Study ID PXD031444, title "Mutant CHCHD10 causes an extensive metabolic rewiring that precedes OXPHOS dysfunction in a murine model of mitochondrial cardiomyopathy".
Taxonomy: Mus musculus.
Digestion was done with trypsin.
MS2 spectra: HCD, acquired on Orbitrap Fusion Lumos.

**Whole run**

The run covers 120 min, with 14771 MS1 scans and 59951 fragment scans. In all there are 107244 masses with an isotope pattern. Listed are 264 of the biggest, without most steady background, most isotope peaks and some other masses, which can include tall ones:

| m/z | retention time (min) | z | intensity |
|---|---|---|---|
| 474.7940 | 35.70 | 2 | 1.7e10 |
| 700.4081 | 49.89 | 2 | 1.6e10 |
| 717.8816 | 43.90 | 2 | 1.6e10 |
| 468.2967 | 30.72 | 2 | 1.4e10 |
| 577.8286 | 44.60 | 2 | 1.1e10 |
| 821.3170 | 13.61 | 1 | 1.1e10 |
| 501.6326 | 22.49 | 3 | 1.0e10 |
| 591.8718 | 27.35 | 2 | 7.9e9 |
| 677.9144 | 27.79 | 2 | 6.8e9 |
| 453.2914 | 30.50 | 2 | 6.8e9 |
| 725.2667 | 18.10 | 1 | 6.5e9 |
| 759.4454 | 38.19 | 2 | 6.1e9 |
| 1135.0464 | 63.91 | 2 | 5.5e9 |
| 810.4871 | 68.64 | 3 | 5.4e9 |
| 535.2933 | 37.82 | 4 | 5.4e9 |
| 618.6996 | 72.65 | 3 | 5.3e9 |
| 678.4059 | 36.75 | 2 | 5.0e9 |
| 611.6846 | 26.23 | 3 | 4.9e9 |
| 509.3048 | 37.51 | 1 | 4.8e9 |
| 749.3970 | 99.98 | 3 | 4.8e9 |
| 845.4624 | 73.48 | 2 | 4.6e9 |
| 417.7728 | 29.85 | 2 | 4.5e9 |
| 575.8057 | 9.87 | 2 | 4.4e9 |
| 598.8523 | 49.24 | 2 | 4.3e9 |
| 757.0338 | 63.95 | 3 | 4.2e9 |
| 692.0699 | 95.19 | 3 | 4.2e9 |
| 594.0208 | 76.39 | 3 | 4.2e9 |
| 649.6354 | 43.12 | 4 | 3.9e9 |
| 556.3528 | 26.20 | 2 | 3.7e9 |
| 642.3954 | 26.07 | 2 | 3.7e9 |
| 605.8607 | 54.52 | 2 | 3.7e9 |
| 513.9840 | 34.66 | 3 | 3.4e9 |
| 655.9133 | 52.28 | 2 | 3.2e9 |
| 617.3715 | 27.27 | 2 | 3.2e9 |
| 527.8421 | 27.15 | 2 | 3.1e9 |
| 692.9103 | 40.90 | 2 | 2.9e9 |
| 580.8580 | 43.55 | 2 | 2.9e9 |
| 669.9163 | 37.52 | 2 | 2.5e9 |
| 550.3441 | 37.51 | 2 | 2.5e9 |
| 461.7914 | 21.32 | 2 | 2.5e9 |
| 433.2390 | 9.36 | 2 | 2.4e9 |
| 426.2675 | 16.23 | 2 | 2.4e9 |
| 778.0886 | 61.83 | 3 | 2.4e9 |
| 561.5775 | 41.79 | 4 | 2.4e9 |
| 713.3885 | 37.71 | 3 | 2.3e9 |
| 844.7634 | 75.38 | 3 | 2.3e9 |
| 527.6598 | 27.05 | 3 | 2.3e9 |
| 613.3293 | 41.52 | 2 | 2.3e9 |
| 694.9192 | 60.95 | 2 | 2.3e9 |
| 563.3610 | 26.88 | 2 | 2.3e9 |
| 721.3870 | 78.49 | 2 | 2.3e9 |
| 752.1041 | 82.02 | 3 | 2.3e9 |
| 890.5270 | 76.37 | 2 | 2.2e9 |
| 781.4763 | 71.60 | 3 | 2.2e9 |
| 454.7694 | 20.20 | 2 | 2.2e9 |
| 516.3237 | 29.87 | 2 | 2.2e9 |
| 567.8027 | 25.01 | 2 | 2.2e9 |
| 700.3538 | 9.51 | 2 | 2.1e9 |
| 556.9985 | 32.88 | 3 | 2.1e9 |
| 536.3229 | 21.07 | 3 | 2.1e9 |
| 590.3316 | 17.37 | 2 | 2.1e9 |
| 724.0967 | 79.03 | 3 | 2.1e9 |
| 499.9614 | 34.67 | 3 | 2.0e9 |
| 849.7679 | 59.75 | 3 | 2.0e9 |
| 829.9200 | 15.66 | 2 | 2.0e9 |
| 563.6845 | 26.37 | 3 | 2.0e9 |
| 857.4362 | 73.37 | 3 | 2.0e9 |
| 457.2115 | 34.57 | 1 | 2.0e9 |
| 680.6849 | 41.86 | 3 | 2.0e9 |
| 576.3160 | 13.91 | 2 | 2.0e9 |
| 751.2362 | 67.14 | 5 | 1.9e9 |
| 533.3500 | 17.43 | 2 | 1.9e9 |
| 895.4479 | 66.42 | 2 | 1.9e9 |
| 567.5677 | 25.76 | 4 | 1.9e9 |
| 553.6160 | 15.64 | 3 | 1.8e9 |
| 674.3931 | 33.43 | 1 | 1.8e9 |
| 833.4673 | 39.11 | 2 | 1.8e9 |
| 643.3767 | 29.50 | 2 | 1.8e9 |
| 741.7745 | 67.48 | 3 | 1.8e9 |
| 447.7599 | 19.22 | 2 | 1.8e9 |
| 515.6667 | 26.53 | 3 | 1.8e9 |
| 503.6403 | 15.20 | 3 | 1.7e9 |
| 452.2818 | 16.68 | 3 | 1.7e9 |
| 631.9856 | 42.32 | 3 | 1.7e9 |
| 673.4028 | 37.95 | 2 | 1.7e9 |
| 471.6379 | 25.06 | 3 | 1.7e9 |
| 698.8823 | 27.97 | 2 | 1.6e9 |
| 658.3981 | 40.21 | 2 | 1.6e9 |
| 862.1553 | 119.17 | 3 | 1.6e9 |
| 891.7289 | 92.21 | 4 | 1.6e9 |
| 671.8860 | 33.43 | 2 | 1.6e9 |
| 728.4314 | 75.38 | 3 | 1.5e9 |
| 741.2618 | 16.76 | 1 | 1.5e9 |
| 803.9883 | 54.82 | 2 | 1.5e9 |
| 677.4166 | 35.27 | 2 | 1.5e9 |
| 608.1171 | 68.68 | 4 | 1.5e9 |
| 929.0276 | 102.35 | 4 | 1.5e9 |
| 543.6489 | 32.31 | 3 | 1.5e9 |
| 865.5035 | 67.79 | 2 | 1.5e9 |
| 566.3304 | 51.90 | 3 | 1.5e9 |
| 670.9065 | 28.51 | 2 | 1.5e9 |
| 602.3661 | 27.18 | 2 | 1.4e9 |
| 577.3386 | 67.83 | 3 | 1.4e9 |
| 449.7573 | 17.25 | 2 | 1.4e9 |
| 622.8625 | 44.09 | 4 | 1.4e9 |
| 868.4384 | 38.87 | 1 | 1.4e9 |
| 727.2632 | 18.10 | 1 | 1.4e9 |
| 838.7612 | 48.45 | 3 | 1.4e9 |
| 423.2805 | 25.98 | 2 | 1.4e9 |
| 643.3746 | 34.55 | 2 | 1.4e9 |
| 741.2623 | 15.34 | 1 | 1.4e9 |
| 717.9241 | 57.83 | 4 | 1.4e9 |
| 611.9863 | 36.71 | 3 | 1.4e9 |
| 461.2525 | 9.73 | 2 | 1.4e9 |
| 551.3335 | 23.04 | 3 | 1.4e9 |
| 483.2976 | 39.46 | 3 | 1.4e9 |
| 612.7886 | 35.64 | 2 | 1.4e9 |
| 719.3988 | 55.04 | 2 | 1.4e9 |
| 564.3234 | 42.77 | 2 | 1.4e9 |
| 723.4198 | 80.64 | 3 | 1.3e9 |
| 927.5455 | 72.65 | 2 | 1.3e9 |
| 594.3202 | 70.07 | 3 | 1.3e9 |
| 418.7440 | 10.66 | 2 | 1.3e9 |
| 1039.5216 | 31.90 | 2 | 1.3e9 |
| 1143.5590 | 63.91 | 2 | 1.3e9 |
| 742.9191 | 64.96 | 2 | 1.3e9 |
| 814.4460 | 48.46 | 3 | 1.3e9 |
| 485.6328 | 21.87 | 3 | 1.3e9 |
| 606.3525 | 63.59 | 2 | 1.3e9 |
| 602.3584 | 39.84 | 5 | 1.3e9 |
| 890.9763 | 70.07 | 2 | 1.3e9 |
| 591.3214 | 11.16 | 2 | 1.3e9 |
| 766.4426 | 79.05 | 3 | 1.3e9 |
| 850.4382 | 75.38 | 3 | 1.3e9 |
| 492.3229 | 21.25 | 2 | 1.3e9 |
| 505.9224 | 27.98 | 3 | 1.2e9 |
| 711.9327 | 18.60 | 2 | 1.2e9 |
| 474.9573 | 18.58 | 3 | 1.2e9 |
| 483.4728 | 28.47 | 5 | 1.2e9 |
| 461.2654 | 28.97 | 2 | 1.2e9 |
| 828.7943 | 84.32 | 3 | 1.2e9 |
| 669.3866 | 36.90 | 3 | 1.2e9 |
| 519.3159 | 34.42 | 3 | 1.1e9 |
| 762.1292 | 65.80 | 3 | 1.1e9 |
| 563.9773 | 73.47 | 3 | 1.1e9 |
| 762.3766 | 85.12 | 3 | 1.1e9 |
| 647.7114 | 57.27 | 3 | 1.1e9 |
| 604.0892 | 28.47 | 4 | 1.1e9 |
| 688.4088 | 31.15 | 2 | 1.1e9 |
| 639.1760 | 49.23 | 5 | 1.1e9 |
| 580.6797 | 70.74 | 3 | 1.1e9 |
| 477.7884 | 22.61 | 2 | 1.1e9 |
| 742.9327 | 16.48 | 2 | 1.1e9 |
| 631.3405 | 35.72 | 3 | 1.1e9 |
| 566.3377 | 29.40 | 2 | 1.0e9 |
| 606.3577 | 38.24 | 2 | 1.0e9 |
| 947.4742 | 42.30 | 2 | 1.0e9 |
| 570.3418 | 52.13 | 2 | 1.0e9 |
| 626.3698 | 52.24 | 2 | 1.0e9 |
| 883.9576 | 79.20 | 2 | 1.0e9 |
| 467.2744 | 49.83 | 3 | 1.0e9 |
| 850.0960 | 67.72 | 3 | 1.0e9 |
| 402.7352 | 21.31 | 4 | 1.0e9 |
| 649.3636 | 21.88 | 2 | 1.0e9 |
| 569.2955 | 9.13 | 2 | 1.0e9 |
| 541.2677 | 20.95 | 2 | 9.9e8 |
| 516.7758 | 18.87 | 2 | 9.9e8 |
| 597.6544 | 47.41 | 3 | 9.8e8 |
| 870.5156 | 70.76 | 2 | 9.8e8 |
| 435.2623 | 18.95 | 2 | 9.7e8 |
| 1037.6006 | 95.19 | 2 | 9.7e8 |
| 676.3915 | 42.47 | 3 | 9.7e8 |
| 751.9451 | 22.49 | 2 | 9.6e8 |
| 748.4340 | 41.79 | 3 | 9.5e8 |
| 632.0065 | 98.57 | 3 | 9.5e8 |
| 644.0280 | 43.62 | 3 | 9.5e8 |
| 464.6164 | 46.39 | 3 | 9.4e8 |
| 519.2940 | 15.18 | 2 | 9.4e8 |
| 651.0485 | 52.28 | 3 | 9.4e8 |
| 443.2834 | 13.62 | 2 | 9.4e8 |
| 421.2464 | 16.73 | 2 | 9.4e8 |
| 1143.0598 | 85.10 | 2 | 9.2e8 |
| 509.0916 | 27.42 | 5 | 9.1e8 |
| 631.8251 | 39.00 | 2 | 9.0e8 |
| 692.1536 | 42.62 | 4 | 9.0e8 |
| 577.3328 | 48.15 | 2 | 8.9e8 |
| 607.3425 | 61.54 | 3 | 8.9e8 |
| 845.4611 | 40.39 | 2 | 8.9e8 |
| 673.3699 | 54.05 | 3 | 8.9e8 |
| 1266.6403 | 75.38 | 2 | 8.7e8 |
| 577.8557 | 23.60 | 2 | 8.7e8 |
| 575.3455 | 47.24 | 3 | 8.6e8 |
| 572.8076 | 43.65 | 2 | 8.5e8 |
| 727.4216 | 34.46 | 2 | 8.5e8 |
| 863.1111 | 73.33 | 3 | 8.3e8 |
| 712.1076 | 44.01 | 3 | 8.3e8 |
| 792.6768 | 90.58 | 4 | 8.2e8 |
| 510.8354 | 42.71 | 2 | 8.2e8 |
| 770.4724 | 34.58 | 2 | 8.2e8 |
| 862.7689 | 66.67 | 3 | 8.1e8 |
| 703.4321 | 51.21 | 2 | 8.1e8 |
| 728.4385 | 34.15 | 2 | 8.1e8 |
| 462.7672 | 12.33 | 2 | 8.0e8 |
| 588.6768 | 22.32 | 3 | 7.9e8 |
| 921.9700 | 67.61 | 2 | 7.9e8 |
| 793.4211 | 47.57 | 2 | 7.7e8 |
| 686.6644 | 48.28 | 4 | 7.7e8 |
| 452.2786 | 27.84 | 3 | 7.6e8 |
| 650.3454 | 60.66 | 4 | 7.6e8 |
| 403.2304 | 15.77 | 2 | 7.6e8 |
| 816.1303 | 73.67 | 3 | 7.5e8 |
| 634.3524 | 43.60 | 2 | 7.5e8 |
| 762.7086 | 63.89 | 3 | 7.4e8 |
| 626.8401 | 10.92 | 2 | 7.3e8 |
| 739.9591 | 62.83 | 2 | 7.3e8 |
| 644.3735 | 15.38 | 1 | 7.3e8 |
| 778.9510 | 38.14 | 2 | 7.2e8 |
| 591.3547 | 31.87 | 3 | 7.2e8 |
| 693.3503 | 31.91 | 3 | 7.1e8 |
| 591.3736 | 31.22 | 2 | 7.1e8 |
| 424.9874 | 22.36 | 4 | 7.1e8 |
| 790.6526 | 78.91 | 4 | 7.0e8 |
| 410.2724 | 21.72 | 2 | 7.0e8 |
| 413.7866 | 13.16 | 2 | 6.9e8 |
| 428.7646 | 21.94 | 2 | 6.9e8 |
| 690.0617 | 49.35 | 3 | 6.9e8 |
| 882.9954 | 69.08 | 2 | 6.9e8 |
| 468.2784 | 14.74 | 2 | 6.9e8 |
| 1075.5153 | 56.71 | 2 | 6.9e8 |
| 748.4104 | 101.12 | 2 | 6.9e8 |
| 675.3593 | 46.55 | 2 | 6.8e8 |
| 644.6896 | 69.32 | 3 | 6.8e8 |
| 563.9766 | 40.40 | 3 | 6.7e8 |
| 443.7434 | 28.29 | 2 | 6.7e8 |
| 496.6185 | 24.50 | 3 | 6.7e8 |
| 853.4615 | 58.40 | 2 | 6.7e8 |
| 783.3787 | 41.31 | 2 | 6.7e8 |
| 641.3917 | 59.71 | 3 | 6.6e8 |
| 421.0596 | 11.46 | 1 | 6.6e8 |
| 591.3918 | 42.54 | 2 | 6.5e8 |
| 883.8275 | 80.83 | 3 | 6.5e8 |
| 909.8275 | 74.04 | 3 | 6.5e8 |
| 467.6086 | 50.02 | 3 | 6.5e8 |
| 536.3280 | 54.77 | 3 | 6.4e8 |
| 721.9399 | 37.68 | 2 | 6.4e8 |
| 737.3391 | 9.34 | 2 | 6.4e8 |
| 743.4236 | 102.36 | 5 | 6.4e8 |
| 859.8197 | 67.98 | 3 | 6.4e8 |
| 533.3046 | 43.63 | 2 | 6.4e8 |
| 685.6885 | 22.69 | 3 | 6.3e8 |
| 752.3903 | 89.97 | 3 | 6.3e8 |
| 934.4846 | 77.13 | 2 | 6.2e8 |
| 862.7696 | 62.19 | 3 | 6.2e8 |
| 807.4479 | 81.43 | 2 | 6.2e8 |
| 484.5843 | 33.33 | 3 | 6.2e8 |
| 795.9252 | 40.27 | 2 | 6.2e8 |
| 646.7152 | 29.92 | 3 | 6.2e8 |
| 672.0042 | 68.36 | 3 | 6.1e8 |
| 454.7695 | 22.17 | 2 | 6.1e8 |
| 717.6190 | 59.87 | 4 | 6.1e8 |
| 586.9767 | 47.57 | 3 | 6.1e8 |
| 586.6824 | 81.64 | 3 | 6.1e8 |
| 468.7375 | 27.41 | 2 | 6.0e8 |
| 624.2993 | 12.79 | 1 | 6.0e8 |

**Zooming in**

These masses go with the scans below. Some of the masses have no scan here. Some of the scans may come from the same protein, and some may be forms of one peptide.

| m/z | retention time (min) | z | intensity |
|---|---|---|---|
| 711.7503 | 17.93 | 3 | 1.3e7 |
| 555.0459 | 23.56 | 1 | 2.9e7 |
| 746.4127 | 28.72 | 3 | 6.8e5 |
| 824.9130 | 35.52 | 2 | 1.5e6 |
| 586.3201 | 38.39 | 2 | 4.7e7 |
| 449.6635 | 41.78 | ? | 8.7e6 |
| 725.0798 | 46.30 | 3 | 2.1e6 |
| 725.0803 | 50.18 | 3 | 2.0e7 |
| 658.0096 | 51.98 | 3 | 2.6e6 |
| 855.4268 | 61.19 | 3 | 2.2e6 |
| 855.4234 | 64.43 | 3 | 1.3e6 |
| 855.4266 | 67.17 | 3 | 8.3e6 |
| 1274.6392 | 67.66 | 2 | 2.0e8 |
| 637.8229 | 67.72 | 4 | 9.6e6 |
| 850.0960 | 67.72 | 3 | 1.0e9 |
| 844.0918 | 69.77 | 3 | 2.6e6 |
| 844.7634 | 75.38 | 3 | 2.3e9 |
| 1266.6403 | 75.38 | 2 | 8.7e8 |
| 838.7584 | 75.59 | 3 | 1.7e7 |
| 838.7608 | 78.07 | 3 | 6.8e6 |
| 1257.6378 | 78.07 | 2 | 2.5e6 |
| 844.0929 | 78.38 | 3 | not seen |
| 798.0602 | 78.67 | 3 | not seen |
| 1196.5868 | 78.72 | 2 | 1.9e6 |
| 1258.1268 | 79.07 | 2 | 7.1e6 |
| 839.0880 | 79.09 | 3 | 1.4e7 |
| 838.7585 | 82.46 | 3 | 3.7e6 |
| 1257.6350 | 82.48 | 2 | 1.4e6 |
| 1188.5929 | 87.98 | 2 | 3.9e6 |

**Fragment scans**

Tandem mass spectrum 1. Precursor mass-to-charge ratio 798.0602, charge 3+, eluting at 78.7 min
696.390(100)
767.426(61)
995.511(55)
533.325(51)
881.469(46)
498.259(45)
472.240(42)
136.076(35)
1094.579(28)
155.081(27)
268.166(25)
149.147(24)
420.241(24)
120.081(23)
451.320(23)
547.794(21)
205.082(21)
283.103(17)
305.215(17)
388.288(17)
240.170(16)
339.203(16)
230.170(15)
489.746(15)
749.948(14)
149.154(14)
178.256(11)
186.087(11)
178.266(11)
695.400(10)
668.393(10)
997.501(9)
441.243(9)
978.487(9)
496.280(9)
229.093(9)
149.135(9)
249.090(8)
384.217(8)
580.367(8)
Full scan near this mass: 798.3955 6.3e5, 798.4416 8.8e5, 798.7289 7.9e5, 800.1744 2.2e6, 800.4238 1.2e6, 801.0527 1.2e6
Interpretation: (tmtpro)-DLYANNVLSGGTTM(ox)YPGIAD (very likely)
Protein: Actin, aortic smooth muscle (Acta2, P62737) (or a close relative)
Fragment assignments: 205.08 (y2 +AD), 472.24 (y5 +PGI), 420.24 (b1 +(tmtpro)-D), 533.33 (b2 +L), 696.39 (b3 +Y), 767.43 (b4 +A), 881.47 (b5 +N), 995.51 (b6 +N), 1094.58 (b7 +V), 978.49 (b6-NH3), 668.39 (a3), 155.08 (internal PG), 186.09 (internal AN), 229.09 (internal NN), 249.09 (internal TM(ox)), 268.17 (internal PGI), 339.20 (internal PGIA), 441.24 (internal NNVL), 136.08 (imm. Y), 305.22 (intact tag)

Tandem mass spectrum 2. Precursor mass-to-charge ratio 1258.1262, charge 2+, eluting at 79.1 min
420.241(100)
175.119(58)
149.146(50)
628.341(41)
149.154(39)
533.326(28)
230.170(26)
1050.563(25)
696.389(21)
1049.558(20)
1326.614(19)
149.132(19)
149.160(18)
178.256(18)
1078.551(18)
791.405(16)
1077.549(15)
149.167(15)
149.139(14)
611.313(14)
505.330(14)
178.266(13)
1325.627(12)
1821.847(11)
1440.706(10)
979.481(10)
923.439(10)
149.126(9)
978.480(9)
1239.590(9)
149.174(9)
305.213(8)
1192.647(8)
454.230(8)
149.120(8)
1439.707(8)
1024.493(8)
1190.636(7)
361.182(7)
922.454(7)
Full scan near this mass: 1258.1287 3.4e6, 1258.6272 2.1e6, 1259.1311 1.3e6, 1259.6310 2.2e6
Interpretation: (tmtpro)-DLYAN(-nh3)NVLSGGTTMYPGIADR (long shot); alternatively (tmtpro)-DLYANN(-nh3)VLSGGTTMYPGIADR (long shot)
The fragments leave the site open.
Protein: Actin, aortic smooth muscle (Acta2, P62737) (or a close relative), if the peptide is right
Fragment assignments (best match): 175.12 (y1 +R), 361.18 (y3 +AD), 628.34 (y6 +PGI), 791.41 (y7 +Y), 922.45 (y8 +M), 1325.63 (y13), 420.24 (b1 +(tmtpro)-D), 533.33 (b2 +L), 696.39 (b3 +Y), 978.48 (b6 +AN(-nh3)N), 1077.55 (b7 +V), 1190.64 (b8 +L), 611.31 (y6-NH3), 505.33 (a2), 1049.56 (a7), 454.23 (internal PGIAD), 305.21 (intact tag), 979.48 (b6 13C), 1050.56 (a7 13C), 1078.55 (b7 13C)

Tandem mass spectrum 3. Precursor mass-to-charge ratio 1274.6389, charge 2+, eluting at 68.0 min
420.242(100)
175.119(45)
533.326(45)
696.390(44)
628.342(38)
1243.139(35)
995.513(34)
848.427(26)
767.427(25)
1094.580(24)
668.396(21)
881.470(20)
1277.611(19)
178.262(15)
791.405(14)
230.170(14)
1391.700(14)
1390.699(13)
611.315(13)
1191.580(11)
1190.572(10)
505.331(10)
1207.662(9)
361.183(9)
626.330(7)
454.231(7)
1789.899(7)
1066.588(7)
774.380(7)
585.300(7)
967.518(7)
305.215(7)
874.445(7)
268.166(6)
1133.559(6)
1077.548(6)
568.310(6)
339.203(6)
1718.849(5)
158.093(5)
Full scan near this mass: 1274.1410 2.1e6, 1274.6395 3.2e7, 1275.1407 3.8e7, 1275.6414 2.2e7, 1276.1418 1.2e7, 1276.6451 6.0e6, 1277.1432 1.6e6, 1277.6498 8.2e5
Relative to scan 1, the neutral mass is about 156.10 Da heavier. The peaks in common include scan 1's b1, b2, b3, b4, b5, b6 and b7. Moved by the same mass: that scan's y2 to 361.18 (y3 here), y5 to 628.34 (y6 here).
Interpretation: (tmtpro)-DLYANNVLSGGTTM(ox)YPGIADR (near certain)
Protein: Actin, aortic smooth muscle (Acta2, P62737) (or a close relative)
Fragment assignments: 175.12 (y1 +R), 361.18 (y3 +AD), 628.34 (y6 +PGI), 791.41 (y7 +Y), 420.24 (b1 +(tmtpro)-D), 533.33 (b2 +L), 696.39 (b3 +Y), 767.43 (b4 +A), 881.47 (b5 +N), 995.51 (b6 +N), 1094.58 (b7 +V), 1207.66 (b8 +L), 158.09 (y1-NH3), 611.32 (y6-NH3), 774.38 (y7-NH3), 874.45 (y8-CH4SO), 1133.56 (y11-CH4SO), 1277.61 (y13-CH4SO), 1390.70 (y14-CH4SO), 1077.55 (b7-NH3), 505.33 (a2), 668.40 (a3), 967.52 (a6), 1066.59 (a7), 268.17 (internal PGI), 339.20 (internal PGIA), 454.23 (internal PGIAD), 305.22 (intact tag), 1391.70 (y14-CH4SO 13C)

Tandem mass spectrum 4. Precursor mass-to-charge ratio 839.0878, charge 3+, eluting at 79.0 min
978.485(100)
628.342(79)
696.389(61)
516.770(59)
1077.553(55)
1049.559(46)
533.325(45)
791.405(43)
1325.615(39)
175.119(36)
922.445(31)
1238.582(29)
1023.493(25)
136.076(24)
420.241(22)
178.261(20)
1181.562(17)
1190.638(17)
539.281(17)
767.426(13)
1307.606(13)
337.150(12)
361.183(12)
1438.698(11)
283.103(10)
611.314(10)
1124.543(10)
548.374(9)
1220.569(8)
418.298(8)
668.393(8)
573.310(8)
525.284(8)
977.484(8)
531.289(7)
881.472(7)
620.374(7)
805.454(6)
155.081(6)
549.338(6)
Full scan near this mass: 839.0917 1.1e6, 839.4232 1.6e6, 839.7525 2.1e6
Against scan 3, the neutral mass is about 33.02 Da lighter. The peaks in common include scan 3's b2, b3, b4, b5, y1, y3, y6 and y7.
Interpretation: (tmtpro)-DLYANN(-nh3)VLSGGTTMYPGIADR (likely)
Protein: Actin, aortic smooth muscle (Acta2, P62737) (or a close relative), if the peptide is right
Fragment assignments: 175.12 (y1 +R), 361.18 (y3 +AD), 531.29 (y5 +GI), 628.34 (y6 +P), 791.41 (y7 +Y), 922.45 (y8 +M), 1023.49 (y9 +T), 1124.54 (y10 +T), 1181.56 (y11 +G), 1238.58 (y12 +G), 1325.62 (y13 +S), 1438.70 (y14 +L), 420.24 (b1 +(tmtpro)-D), 533.33 (b2 +L), 696.39 (b3 +Y), 767.43 (b4 +A), 881.47 (b5 +N), 978.49 (b6 +N(-nh3)), 1077.55 (b7 +V), 1190.64 (b8 +L), 611.31 (y6-NH3), 1220.57 (y12-H2O), 1307.61 (y13-H2O), 668.39 (a3), 1049.56 (a7), 155.08 (internal PG), 283.10 (internal ANN(-nh3)), 136.08 (imm. Y)

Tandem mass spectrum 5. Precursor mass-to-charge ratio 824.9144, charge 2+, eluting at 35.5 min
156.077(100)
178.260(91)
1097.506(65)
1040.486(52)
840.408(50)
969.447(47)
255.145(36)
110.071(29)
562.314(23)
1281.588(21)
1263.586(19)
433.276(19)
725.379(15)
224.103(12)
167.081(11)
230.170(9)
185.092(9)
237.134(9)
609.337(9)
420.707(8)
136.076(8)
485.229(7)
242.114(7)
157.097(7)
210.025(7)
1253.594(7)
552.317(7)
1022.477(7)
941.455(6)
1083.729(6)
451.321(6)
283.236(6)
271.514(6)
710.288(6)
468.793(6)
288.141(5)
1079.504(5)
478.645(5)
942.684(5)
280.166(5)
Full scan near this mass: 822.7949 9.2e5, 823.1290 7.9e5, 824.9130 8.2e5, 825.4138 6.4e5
Interpretation: (tmtpro)-QEYDEAGPSIVH (near certain)
Protein: Actin, aortic smooth muscle (Acta2, P62737) (or a close relative)
Fragment assignments: 156.08 (y1 +H), 255.15 (y2 +V), 552.32 (y5 +PSI), 609.34 (y6 +G), 433.28 (b1 +(tmtpro)-Q), 562.31 (b2 +E), 725.38 (b3 +Y), 840.41 (b4 +D), 969.45 (b5 +E), 1040.49 (b6 +A), 1097.51 (b7 +G), 1281.59 (b9 +PS), 237.13 (y2-H2O), 1022.48 (b6-H2O), 1079.50 (b7-H2O), 1263.59 (b9-H2O), 941.46 (a5), 1253.59 (a9), 157.10 (internal PS-CO), 167.08 (internal PS-H2O), 185.09 (internal PS), 224.10 (internal GPS-H2O), 242.11 (internal GPS), 110.07 (imm. H), 136.08 (imm. Y)

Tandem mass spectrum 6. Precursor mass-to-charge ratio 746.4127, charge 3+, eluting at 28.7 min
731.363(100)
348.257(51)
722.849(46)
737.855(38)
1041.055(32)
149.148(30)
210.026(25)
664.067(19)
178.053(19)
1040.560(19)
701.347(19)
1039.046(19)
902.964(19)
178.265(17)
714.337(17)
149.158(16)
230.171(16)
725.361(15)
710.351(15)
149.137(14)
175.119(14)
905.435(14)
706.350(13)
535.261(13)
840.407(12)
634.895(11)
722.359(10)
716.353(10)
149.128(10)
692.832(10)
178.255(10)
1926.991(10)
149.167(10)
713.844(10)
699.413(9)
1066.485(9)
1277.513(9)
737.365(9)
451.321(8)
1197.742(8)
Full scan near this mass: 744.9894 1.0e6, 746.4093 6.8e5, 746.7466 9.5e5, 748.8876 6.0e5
Interpretation: (tmtpro)-QEYDEAGPSIVHRK(tmtpro) (very likely)
Protein: Actin, aortic smooth muscle (Acta2, P62737) (or a close relative)
Fragment assignments: 451.32 (y1 +K(tmtpro)), 1197.74 (y8), 634.90 (y9++ +A), 699.41 (y10++ +E), 840.41 (b4)

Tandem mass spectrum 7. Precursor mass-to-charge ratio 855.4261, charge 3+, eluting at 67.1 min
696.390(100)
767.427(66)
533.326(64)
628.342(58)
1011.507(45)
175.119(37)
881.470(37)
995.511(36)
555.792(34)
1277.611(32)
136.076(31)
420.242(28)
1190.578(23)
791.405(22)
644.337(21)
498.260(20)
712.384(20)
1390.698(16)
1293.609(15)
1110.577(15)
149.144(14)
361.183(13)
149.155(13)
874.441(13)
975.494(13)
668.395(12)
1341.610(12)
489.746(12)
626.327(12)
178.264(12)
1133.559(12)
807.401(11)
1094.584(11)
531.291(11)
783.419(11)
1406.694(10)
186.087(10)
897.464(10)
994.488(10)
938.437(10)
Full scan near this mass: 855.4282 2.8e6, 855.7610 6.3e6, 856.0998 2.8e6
Relative to scan 3, the neutral mass is about 15.99 Da heavier. Recurring here: that scan's b4, b5, b6, b7, y1, y3, y6 and y7.
Interpretation: (tmtpro)-DLYANNVLSGGTTM(diox)YPGIADR (very likely)
Protein: Actin, aortic smooth muscle (Acta2, P62737) (or a close relative)
Fragment assignments: 175.12 (y1 +R), 361.18 (y3 +AD), 531.29 (y5 +GI), 628.34 (y6 +P), 791.41 (y7 +Y), 420.24 (b1 +(tmtpro)-D), 533.33 (b2 +L), 696.39 (b3 +Y), 767.43 (b4 +A), 881.47 (b5 +N), 995.51 (b6 +N), 1094.58 (b7 +V), 668.40 (a3), 186.09 (internal AN), 136.08 (imm. Y)

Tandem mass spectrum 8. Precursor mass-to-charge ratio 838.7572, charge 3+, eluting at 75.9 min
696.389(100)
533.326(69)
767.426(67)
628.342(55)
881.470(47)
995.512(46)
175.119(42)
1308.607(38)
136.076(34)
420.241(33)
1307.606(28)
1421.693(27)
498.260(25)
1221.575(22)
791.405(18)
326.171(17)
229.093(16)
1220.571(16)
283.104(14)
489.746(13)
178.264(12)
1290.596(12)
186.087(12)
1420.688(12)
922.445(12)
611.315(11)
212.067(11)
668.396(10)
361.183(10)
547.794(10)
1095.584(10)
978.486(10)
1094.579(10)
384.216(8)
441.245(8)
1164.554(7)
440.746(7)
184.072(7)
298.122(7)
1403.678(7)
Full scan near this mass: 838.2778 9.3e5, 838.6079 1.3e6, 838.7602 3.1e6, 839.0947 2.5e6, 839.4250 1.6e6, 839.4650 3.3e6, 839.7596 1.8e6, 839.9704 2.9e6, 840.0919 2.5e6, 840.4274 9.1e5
Interpretation: (tmtpro)-DLYANNVLSGGTT(-h2o)MYPGIADR (toss-up); alternatively (tmtpro)-DLYANNVLSGGT(-h2o)TMYPGIADR (toss-up)
The fragments leave the site open.
Protein: Actin, aortic smooth muscle (Acta2, P62737) (or a close relative)
Fragment assignments (best match): 175.12 (y1 +R), 361.18 (y3 +AD), 628.34 (y6 +PGI), 791.41 (y7 +Y), 922.45 (y8 +M), 1220.57 (y12), 1307.61 (y13 +S), 1420.69 (y14 +L), 420.24 (b1 +(tmtpro)-D), 533.33 (b2 +L), 696.39 (b3 +Y), 767.43 (b4 +A), 881.47 (b5 +N), 995.51 (b6 +N), 1094.58 (b7 +V), 611.32 (y6-NH3), 978.49 (b6-NH3), 668.40 (a3), 186.09 (internal AN), 229.09 (internal NN), 441.25 (internal NNVL), 136.08 (imm. Y), 1095.58 (b7 13C), 1221.58 (y12 13C), 1308.61 (y13 13C)

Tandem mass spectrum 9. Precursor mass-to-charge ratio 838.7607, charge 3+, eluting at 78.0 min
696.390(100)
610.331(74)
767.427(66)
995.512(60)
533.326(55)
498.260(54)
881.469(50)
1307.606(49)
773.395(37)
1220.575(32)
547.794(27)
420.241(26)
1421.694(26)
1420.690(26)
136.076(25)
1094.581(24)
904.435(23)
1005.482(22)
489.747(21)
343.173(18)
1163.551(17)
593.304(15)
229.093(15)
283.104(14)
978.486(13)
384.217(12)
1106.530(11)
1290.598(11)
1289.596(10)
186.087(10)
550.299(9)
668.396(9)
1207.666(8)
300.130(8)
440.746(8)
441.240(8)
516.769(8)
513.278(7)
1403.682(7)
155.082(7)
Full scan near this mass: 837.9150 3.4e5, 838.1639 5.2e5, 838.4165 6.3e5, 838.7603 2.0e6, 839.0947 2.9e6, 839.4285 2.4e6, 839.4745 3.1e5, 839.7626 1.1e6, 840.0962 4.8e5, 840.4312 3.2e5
Compared with scan 3, the neutral mass is about 34.00 Da lighter. Shared peaks include that scan's b1, b2, b3, b4, b5, b6, b7 and b8.
Interpretation: (tmtpro)-DLYANNVLSGGTTMYPGIAD(-h2o)R (very likely)
Protein: Actin, aortic smooth muscle (Acta2, P62737) (or a close relative)
Fragment assignments: 343.17 (y3 +AD(-h2o)R), 513.28 (y5 +GI), 610.33 (y6 +P), 773.40 (y7 +Y), 904.44 (y8 +M), 1005.48 (y9 +T), 1106.53 (y10 +T), 1163.55 (y11 +G), 1220.58 (y12 +G), 1307.61 (y13 +S), 1420.69 (y14 +L), 420.24 (b1 +(tmtpro)-D), 533.33 (b2 +L), 696.39 (b3 +Y), 767.43 (b4 +A), 881.47 (b5 +N), 995.51 (b6 +N), 1094.58 (b7 +V), 1207.67 (b8 +L), 593.30 (y6-NH3), 1289.60 (y13-H2O), 978.49 (b6-NH3), 668.40 (a3), 155.08 (internal PG), 186.09 (internal AN), 229.09 (internal NN), 300.13 (internal ANN), 136.08 (imm. Y), 1290.60 (y13-H2O 13C), 1421.69 (y14 13C)

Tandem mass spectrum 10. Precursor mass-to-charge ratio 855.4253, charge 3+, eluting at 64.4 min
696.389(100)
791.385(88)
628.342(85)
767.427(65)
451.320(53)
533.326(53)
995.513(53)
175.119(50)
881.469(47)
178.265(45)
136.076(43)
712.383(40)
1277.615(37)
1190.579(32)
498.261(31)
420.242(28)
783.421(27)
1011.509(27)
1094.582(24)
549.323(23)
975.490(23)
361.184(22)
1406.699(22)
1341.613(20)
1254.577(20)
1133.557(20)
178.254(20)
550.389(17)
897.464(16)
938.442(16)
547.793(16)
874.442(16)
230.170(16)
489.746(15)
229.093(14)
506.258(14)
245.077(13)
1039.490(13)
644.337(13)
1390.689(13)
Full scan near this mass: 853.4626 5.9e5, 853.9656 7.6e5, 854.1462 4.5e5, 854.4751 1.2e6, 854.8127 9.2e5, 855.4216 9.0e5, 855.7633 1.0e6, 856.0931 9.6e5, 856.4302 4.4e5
Interpretation: no peptide assigned

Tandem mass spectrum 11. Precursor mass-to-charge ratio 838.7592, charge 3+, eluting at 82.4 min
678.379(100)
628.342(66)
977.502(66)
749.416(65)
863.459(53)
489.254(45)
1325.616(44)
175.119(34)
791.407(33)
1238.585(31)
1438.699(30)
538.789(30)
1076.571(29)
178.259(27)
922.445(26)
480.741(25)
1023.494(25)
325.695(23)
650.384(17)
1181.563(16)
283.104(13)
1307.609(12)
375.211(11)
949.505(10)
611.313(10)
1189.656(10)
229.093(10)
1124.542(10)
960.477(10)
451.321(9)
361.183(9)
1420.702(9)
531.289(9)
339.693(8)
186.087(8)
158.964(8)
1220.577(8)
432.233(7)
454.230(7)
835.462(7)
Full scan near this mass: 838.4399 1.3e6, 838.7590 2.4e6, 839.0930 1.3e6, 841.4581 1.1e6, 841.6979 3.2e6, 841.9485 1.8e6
Relative to scan 3, the neutral mass is about 34.01 Da lighter. The peaks in common include scan 3's y1, y3, y6 and y7.
Interpretation: (tmtpro)-D(-h2o)LYANNVLSGGTTMYPGIADR (very likely)
Protein: Actin, aortic smooth muscle (Acta2, P62737) (or a close relative)
Fragment assignments: 175.12 (y1 +R), 361.18 (y3 +AD), 531.29 (y5 +GI), 628.34 (y6 +P), 791.41 (y7 +Y), 922.45 (y8 +M), 1023.49 (y9 +T), 1124.54 (y10 +T), 1181.56 (y11 +G), 1238.59 (y12 +G), 1325.62 (y13 +S), 1438.70 (y14 +L), 678.38 (b3 +(tmtpro)-D(-h2o)LY), 749.42 (b4 +A), 863.46 (b5 +N), 977.50 (b6 +N), 1076.57 (b7 +V), 1189.66 (b8 +L), 611.31 (y6-NH3), 1220.58 (y12-H2O), 1307.61 (y13-H2O), 1420.70 (y14-H2O), 960.48 (b6-NH3), 650.38 (a3), 835.46 (a5), 949.51 (a6), 186.09 (internal AN), 229.09 (internal NN), 454.23 (internal PGIAD)

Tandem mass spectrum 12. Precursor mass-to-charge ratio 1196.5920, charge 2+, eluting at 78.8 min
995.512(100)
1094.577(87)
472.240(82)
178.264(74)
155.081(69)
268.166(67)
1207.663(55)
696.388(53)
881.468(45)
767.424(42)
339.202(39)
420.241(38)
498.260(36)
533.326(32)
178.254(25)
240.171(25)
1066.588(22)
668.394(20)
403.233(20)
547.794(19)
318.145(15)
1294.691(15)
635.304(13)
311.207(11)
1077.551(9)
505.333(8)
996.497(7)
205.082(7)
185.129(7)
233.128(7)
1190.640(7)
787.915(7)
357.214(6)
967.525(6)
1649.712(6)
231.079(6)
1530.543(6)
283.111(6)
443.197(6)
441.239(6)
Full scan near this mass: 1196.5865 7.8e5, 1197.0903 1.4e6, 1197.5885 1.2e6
Same neutral mass as scan 1, in a different charge state and at about the same time. Recurring here: that scan's b2, b3, b4, b5, b6, b7, y2 and y5.
Interpretation: (tmtpro)-DLYANNVLSGGTTM(ox)YPGIAD (near certain)
Protein: Actin, aortic smooth muscle (Acta2, P62737) (or a close relative)
Fragment assignments: 205.08 (y2 +AD), 472.24 (y5 +PGI), 635.30 (y6 +Y), 420.24 (b1 +(tmtpro)-D), 533.33 (b2 +L), 696.39 (b3 +Y), 767.42 (b4 +A), 881.47 (b5 +N), 995.51 (b6 +N), 1094.58 (b7 +V), 1207.66 (b8 +L), 1294.69 (b9 +S), 1077.55 (b7-NH3), 1190.64 (b8-NH3), 505.33 (a2), 668.39 (a3), 1066.59 (a7), 155.08 (internal PG), 185.13 (internal IA), 268.17 (internal PGI), 318.15 (internal YPG), 339.20 (internal PGIA), 357.21 (internal VLSG)

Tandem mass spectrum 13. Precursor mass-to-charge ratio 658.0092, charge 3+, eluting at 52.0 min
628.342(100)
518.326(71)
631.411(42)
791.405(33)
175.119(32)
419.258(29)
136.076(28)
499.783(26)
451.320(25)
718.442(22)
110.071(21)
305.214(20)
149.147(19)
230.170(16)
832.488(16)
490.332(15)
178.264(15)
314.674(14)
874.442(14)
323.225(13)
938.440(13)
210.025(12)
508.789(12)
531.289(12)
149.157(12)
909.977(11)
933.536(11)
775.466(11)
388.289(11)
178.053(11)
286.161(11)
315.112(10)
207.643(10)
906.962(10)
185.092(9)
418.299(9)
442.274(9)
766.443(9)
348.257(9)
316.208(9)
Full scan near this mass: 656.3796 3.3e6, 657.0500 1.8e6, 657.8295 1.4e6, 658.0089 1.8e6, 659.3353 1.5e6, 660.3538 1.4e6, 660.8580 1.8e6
Relative to scan 3, the neutral mass is about 576.26 Da lighter. The peaks in common include that scan's y1, y6 and y7. Shifted by that mass: that scan's b6 to 419.26 (b1 here), b7 to 518.33 (b2 here), b8 to 631.41 (b3 here).
Interpretation: (tmtpro)-NVLSGGTTM(ox)YPGIADR (near certain)
Protein: Actin, aortic smooth muscle (Acta2, P62737) (or a close relative)
Fragment assignments: 175.12 (y1 +R), 531.29 (y5), 628.34 (y6 +P), 314.67 (y6++), 791.41 (y7 +Y), 938.44 (y8 +M(ox)), 419.26 (b1 +(tmtpro)-N), 518.33 (b2 +V), 631.41 (b3 +L), 718.44 (b4 +S), 775.47 (b5 +G), 832.49 (b6 +G), 933.54 (b7 +T), 874.44 (y8-CH4SO), 490.33 (a2), 136.08 (imm. Y), 305.21 (intact tag)

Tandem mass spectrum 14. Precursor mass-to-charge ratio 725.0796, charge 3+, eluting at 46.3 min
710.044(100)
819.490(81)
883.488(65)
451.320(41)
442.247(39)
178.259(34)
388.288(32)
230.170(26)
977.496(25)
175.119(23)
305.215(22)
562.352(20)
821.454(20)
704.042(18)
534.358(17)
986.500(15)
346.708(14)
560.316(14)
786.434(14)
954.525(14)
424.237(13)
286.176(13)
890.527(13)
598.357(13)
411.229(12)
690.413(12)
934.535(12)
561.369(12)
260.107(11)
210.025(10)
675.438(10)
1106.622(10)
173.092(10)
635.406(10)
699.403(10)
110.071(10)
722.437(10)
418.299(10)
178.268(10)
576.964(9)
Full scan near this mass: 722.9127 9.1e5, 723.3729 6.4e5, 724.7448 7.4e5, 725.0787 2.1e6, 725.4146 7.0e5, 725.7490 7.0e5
Interpretation: MQK(tmtpro)EITALAPSTM(ox)K(tmtpro) (near certain)
Protein: Actin, aortic smooth muscle (Acta2, P62737) (or a close relative)
Fragment assignments: 451.32 (y1 +K(tmtpro)), 598.36 (y2 +M(ox)), 699.40 (y3 +T), 786.43 (y4 +S), 883.49 (y5 +P), 442.25 (y5++), 954.53 (y6 +A), 260.11 (b2 +MQ), 346.71 (b3++ +K(tmtpro)), 821.45 (b4 +E), 411.23 (b4++), 934.54 (b5 +I), 1106.62 (b7 +TA), 534.36 (y2-CH4SO), 635.41 (y3-CH4SO), 722.44 (y4-CH4SO), 819.49 (y5-CH4SO), 890.53 (y6-CH4SO), 286.18 (internal ITA), 675.44 (internal K(tmtpro)EI), 690.41 (internal QK(tmtpro)E), 305.22 (intact tag)

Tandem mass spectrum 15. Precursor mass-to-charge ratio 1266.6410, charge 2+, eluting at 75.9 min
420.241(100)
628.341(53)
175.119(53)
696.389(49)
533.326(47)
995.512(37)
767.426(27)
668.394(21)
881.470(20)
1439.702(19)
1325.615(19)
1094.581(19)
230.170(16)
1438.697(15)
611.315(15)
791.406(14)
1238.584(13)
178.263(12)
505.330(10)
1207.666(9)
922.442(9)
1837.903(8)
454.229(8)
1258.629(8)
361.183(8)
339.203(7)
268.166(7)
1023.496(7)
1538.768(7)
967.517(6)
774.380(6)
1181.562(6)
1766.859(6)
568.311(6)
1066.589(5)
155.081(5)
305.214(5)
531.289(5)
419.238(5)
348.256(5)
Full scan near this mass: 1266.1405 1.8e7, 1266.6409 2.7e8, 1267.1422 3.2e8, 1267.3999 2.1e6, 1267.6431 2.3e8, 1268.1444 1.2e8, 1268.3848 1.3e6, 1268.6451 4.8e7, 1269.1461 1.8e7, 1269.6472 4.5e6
Relative to scan 3, this peptide measures about 16.00 Da lighter. The peaks in common include scan 3's b5, b6, b7, b8, y1, y3, y6 and y7.
Interpretation: (tmtpro)-DLYANNVLSGGTTMYPGIADR (near certain)
Protein: Actin, aortic smooth muscle (Acta2, P62737) (or a close relative)
Fragment assignments: 175.12 (y1 +R), 361.18 (y3 +AD), 531.29 (y5 +GI), 628.34 (y6 +P), 791.41 (y7 +Y), 922.44 (y8 +M), 1023.50 (y9 +T), 1181.56 (y11 +GT), 1238.58 (y12 +G), 1325.62 (y13 +S), 1438.70 (y14 +L), 420.24 (b1 +(tmtpro)-D), 533.33 (b2 +L), 696.39 (b3 +Y), 767.43 (b4 +A), 881.47 (b5 +N), 995.51 (b6 +N), 1094.58 (b7 +V), 1207.67 (b8 +L), 611.32 (y6-NH3), 774.38 (y7-NH3), 505.33 (a2), 668.39 (a3), 967.52 (a6), 1066.59 (a7), 155.08 (internal PG), 268.17 (internal PGI), 339.20 (internal PGIA), 454.23 (internal PGIAD), 305.21 (intact tag), 1439.70 (y14 13C)

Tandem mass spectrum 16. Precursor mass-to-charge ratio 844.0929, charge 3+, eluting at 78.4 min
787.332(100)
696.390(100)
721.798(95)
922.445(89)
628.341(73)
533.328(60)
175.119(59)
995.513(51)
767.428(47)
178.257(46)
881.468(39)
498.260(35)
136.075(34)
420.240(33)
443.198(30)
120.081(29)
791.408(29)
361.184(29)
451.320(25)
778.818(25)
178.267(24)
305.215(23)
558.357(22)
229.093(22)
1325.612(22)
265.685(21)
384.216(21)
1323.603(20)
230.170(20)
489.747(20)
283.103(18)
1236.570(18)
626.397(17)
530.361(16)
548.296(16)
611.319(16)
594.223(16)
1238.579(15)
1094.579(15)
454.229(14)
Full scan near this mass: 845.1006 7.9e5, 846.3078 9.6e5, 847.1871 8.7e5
Interpretation: (tmtpro)-DLYANNVLSGGT(-h2o)TM(ox)YPGIADR (toss-up); alternatively (tmtpro)-DLYANNVLSGGTT(-h2o)M(ox)YPGIADR (toss-up)
The fragments leave the site open.
Protein: Actin, aortic smooth muscle (Acta2, P62737) (or a close relative)
Fragment assignments (best match): 175.12 (y1 +R), 361.18 (y3 +AD), 628.34 (y6 +PGI), 791.41 (y7 +Y), 1236.57 (y12), 1323.60 (y13 +S), 420.24 (b1 +(tmtpro)-D), 533.33 (b2 +L), 696.39 (b3 +Y), 767.43 (b4 +A), 881.47 (b5 +N), 995.51 (b6 +N), 1094.58 (b7 +V), 611.32 (y6-NH3), 229.09 (internal NN), 454.23 (internal PGIAD), 136.08 (imm. Y), 305.22 (intact tag)

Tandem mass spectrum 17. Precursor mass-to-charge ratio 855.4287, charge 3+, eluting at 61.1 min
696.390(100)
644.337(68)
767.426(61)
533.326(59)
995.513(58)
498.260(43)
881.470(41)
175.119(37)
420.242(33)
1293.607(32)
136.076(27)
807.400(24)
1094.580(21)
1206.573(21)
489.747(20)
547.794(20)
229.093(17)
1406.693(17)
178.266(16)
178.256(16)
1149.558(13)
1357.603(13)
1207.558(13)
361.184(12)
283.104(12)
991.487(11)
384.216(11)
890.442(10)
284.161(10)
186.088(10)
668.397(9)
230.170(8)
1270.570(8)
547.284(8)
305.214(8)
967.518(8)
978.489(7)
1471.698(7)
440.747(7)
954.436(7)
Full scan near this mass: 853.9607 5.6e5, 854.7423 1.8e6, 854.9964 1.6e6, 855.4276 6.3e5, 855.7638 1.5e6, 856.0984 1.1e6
Interpretation: (tmtpro)-DLYANNVLSGGTTM(ox)YP(ox)GIADR (toss-up)
Protein: Actin, aortic smooth muscle (Acta2, P62737) (or a close relative), if the peptide is right
Fragment assignments: 175.12 (y1 +R), 361.18 (y3 +AD), 644.34 (y6 +P(ox)GI), 807.40 (y7 +Y), 954.44 (y8 +M(ox)), 1270.57 (y12), 1357.60 (y13 +S), 420.24 (b1 +(tmtpro)-D), 533.33 (b2 +L), 696.39 (b3 +Y), 767.43 (b4 +A), 881.47 (b5 +N), 995.51 (b6 +N), 1094.58 (b7 +V), 890.44 (y8-CH4SO), 991.49 (y9-CH4SO), 1149.56 (y11-CH4SO), 1206.57 (y12-CH4SO), 1293.61 (y13-CH4SO), 1406.69 (y14-CH4SO), 978.49 (b6-NH3), 668.40 (a3), 967.52 (a6), 186.09 (internal AN), 229.09 (internal NN), 284.16 (internal P(ox)GI), 136.08 (imm. Y), 305.21 (intact tag)

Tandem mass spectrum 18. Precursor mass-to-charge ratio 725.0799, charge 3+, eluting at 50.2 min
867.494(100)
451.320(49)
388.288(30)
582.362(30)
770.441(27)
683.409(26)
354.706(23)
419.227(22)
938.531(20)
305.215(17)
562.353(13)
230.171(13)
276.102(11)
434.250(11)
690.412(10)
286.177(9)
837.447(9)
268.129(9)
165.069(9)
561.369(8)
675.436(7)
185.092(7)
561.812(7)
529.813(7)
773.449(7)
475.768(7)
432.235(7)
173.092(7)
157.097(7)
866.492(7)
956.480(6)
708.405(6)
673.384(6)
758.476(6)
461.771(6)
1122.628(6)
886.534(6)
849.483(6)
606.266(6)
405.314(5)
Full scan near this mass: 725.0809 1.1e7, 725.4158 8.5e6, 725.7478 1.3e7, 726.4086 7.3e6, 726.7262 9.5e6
Interpretation: M(ox)QK(tmtpro)EITALAPSTMK(tmtpro) (near certain)
Protein: Actin, aortic smooth muscle (Acta2, P62737) (or a close relative)
Fragment assignments: 451.32 (y1 +K(tmtpro)), 582.36 (y2 +M), 683.41 (y3 +T), 770.44 (y4 +S), 867.49 (y5 +P), 434.25 (y5++), 938.53 (y6 +A), 276.10 (b2 +M(ox)Q), 708.41 (b3 +K(tmtpro)), 354.71 (b3++), 837.45 (b4 +E), 419.23 (b4++), 475.77 (b5++ +I), 561.81 (b7++ +TA), 849.48 (y5-H2O), 773.45 (b4-CH4SO), 886.53 (b5-CH4SO), 157.10 (internal PS-CO), 173.09 (internal TA), 185.09 (internal PS), 286.18 (internal ITA), 561.37 (internal QK(tmtpro)), 562.35 (internal K(tmtpro)E), 675.44 (internal K(tmtpro)EI), 690.41 (internal QK(tmtpro)E), 305.22 (intact tag)

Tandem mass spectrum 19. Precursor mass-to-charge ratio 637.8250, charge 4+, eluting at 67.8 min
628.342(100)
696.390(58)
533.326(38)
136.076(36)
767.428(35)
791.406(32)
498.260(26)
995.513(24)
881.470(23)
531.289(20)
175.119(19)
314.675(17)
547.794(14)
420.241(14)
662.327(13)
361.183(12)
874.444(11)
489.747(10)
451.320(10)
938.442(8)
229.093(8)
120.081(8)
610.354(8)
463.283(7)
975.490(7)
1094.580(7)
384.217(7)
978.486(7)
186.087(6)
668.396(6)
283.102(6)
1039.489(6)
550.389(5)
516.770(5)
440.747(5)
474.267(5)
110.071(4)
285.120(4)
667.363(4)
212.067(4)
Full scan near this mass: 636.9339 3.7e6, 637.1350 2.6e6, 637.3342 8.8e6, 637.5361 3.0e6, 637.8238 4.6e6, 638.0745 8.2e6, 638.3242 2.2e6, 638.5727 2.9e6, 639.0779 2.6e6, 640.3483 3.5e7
The same neutral mass as scan 3, in a different charge state and at about the same time. The peaks in common include that scan's b4, b5, b6, b7, y1, y3, y6 and y7.
Interpretation: (tmtpro)-DLYANNVLSGGTTM(ox)YPGIADR (near certain)
Protein: Actin, aortic smooth muscle (Acta2, P62737) (or a close relative)
Fragment assignments: 175.12 (y1 +R), 361.18 (y3 +AD), 474.27 (y4 +I), 531.29 (y5 +G), 628.34 (y6 +P), 314.68 (y6++), 791.41 (y7 +Y), 938.44 (y8 +M(ox)), 1039.49 (y9 +T), 420.24 (b1 +(tmtpro)-D), 533.33 (b2 +L), 696.39 (b3 +Y), 767.43 (b4 +A), 881.47 (b5 +N), 995.51 (b6 +N), 1094.58 (b7 +V), 874.44 (y8-CH4SO), 975.49 (y9-CH4SO), 978.49 (b6-NH3), 668.40 (a3), 186.09 (internal AN), 229.09 (internal NN), 136.08 (imm. Y)

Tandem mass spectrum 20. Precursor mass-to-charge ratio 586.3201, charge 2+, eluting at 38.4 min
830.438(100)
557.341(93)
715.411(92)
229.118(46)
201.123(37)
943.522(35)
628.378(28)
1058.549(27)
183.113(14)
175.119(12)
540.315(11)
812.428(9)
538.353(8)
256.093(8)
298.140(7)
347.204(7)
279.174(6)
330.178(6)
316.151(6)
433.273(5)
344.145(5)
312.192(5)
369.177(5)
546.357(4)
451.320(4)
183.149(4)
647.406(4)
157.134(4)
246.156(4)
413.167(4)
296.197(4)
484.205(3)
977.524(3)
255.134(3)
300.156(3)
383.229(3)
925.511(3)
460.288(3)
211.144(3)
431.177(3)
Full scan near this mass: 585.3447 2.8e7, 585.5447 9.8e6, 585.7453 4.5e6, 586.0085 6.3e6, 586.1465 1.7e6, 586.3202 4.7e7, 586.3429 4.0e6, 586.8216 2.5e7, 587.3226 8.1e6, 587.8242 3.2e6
Interpretation: no confident match

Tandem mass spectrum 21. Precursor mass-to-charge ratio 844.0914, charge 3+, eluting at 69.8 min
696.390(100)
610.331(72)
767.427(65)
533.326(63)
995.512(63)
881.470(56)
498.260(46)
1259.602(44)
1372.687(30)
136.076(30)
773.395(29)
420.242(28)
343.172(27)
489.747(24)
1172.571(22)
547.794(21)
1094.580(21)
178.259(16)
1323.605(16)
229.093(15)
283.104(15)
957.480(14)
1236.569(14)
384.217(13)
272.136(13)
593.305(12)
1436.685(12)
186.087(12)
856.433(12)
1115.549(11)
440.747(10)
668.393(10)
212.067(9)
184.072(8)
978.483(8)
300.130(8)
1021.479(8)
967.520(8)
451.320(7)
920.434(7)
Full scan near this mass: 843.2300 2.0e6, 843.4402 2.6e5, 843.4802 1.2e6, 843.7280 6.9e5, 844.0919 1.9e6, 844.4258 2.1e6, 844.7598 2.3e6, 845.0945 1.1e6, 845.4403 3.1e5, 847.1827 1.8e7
Compared with scan 9, the neutral mass is about 15.99 Da heavier. Shared peaks include that scan's b3, b4, b5, b6, b7, y3, y6 and y7. Shifted by that mass: that scan's y8 to 920.43, y9 to 1021.48, y12 to 1236.57, y13 to 1323.61, y14 to 1436.69.
Interpretation: (tmtpro)-DLYANNVLSGGTTM(ox)YPGIAD(-h2o)R (very likely)
Protein: Actin, aortic smooth muscle (Acta2, P62737) (or a close relative)
Fragment assignments: 272.14 (y2 +D(-h2o)R), 343.17 (y3 +A), 610.33 (y6 +PGI), 773.40 (y7 +Y), 920.43 (y8 +M(ox)), 1021.48 (y9 +T), 1236.57 (y12 +GGT), 1323.61 (y13 +S), 1436.69 (y14 +L), 420.24 (b1 +(tmtpro)-D), 533.33 (b2 +L), 696.39 (b3 +Y), 767.43 (b4 +A), 881.47 (b5 +N), 995.51 (b6 +N), 1094.58 (b7 +V), 593.31 (y6-NH3), 856.43 (y8-CH4SO), 957.48 (y9-CH4SO), 1115.55 (y11-CH4SO), 1172.57 (y12-CH4SO), 1259.60 (y13-CH4SO), 1372.69 (y14-CH4SO), 978.48 (b6-NH3), 668.39 (a3), 967.52 (a6), 186.09 (internal AN), 229.09 (internal NN), 300.13 (internal ANN), 136.08 (imm. Y)

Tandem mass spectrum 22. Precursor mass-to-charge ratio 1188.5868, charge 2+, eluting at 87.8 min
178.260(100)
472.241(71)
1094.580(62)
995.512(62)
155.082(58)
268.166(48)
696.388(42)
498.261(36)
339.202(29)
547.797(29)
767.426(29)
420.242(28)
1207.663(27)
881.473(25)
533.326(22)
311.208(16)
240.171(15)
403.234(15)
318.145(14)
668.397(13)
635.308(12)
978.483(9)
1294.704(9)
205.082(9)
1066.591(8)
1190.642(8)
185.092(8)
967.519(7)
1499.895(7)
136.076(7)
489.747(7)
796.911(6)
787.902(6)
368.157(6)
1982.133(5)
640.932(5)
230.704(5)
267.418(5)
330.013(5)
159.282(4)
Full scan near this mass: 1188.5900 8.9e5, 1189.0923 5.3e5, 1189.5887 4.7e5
Compared with scan 1, the neutral mass is about 16.00 Da lighter. Shared peaks include scan 1's b2, b3, b4, b5, b6, b7, y2 and y5.
Interpretation: (tmtpro)-DLYANNVLSGGTTMYPGIAD (near certain)
Protein: Actin, aortic smooth muscle (Acta2, P62737) (or a close relative)
Fragment assignments: 205.08 (y2 +AD), 472.24 (y5 +PGI), 635.31 (y6 +Y), 420.24 (b1 +(tmtpro)-D), 533.33 (b2 +L), 696.39 (b3 +Y), 767.43 (b4 +A), 881.47 (b5 +N), 995.51 (b6 +N), 1094.58 (b7 +V), 1207.66 (b8 +L), 1294.70 (b9 +S), 978.48 (b6-NH3), 1190.64 (b8-NH3), 668.40 (a3), 967.52 (a6), 1066.59 (a7), 155.08 (internal PG), 268.17 (internal PGI), 318.15 (internal YPG), 339.20 (internal PGIA), 136.08 (imm. Y)

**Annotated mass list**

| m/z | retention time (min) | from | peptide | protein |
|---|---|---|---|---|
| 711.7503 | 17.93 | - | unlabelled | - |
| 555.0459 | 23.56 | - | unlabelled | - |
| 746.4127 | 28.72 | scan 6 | (tmtpro)-QEYDEAGPSIVHRK(tmtpro) | Acta2 (or a close relative) |
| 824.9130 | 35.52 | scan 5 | (tmtpro)-QEYDEAGPSIVH | Acta2 (or a close relative) |
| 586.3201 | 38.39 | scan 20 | unlabelled | - |
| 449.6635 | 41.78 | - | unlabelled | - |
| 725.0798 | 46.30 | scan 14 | MQK(tmtpro)EITALAPSTM(ox)K(tmtpro) | Acta2 (or a close relative) |
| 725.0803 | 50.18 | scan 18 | M(ox)QK(tmtpro)EITALAPSTMK(tmtpro) | Acta2 (or a close relative) |
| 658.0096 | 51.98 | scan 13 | (tmtpro)-NVLSGGTTM(ox)YPGIADR | Acta2 (or a close relative) |
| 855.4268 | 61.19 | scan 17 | (tmtpro)-DLYANNVLSGGTTM(ox)YP(ox)GIADR (only a guess) | Acta2 (or a close relative), if the peptide is right |
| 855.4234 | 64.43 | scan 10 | unlabelled | - |
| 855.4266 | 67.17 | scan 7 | (tmtpro)-DLYANNVLSGGTTM(diox)YPGIADR | Acta2 (or a close relative) |
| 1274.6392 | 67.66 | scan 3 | (tmtpro)-DLYANNVLSGGTTM(ox)YPGIADR | Acta2 (or a close relative) |
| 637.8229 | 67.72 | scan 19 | (tmtpro)-DLYANNVLSGGTTM(ox)YPGIADR | Acta2 (or a close relative) |
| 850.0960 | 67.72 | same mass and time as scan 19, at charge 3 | (tmtpro)-DLYANNVLSGGTTM(ox)YPGIADR | Acta2 (or a close relative) |
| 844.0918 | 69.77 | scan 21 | (tmtpro)-DLYANNVLSGGTTM(ox)YPGIAD(-h2o)R | Acta2 (or a close relative) |
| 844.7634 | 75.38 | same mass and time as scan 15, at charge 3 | (tmtpro)-DLYANNVLSGGTTMYPGIADR | Acta2 (or a close relative) |
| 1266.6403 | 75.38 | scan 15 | (tmtpro)-DLYANNVLSGGTTMYPGIADR | Acta2 (or a close relative) |
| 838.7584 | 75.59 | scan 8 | (tmtpro)-DLYANNVLSGGTT(-h2o)MYPGIADR (site uncertain) | Acta2 (or a close relative) |
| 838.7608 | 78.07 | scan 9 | (tmtpro)-DLYANNVLSGGTTMYPGIAD(-h2o)R | Acta2 (or a close relative) |
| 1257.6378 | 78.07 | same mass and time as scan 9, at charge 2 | (tmtpro)-DLYANNVLSGGTTMYPGIAD(-h2o)R | Acta2 (or a close relative) |
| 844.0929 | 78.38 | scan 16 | (tmtpro)-DLYANNVLSGGT(-h2o)TM(ox)YPGIADR (site uncertain) | Acta2 (or a close relative) |
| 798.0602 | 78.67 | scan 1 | (tmtpro)-DLYANNVLSGGTTM(ox)YPGIAD | Acta2 (or a close relative) |
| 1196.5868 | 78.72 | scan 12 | (tmtpro)-DLYANNVLSGGTTM(ox)YPGIAD | Acta2 (or a close relative) |
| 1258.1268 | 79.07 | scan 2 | (tmtpro)-DLYAN(-nh3)NVLSGGTTMYPGIADR (only a guess) | Acta2 (or a close relative), if the peptide is right |
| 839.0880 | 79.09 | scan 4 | (tmtpro)-DLYANN(-nh3)VLSGGTTMYPGIADR (uncertain) | Acta2 (or a close relative), if the peptide is right |
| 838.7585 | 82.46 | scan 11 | (tmtpro)-D(-h2o)LYANNVLSGGTTMYPGIADR | Acta2 (or a close relative) |
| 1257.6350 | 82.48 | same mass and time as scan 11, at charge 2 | (tmtpro)-D(-h2o)LYANNVLSGGTTMYPGIADR | Acta2 (or a close relative) |
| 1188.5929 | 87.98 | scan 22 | (tmtpro)-DLYANNVLSGGTTMYPGIAD | Acta2 (or a close relative) |

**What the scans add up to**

- Scans 1, 3, 5, 6, 7, 8, 9, 11, 12, 13, 14, 15, 16, 18, 19, 21 and 22: 6 peptides of Actin, aortic smooth muscle (Acta2, P62737). These scans cover residues 294-328 and 362-375 of its 377 residues. Each could also come from a close relative. Scans 2, 4 and 17 may belong here too.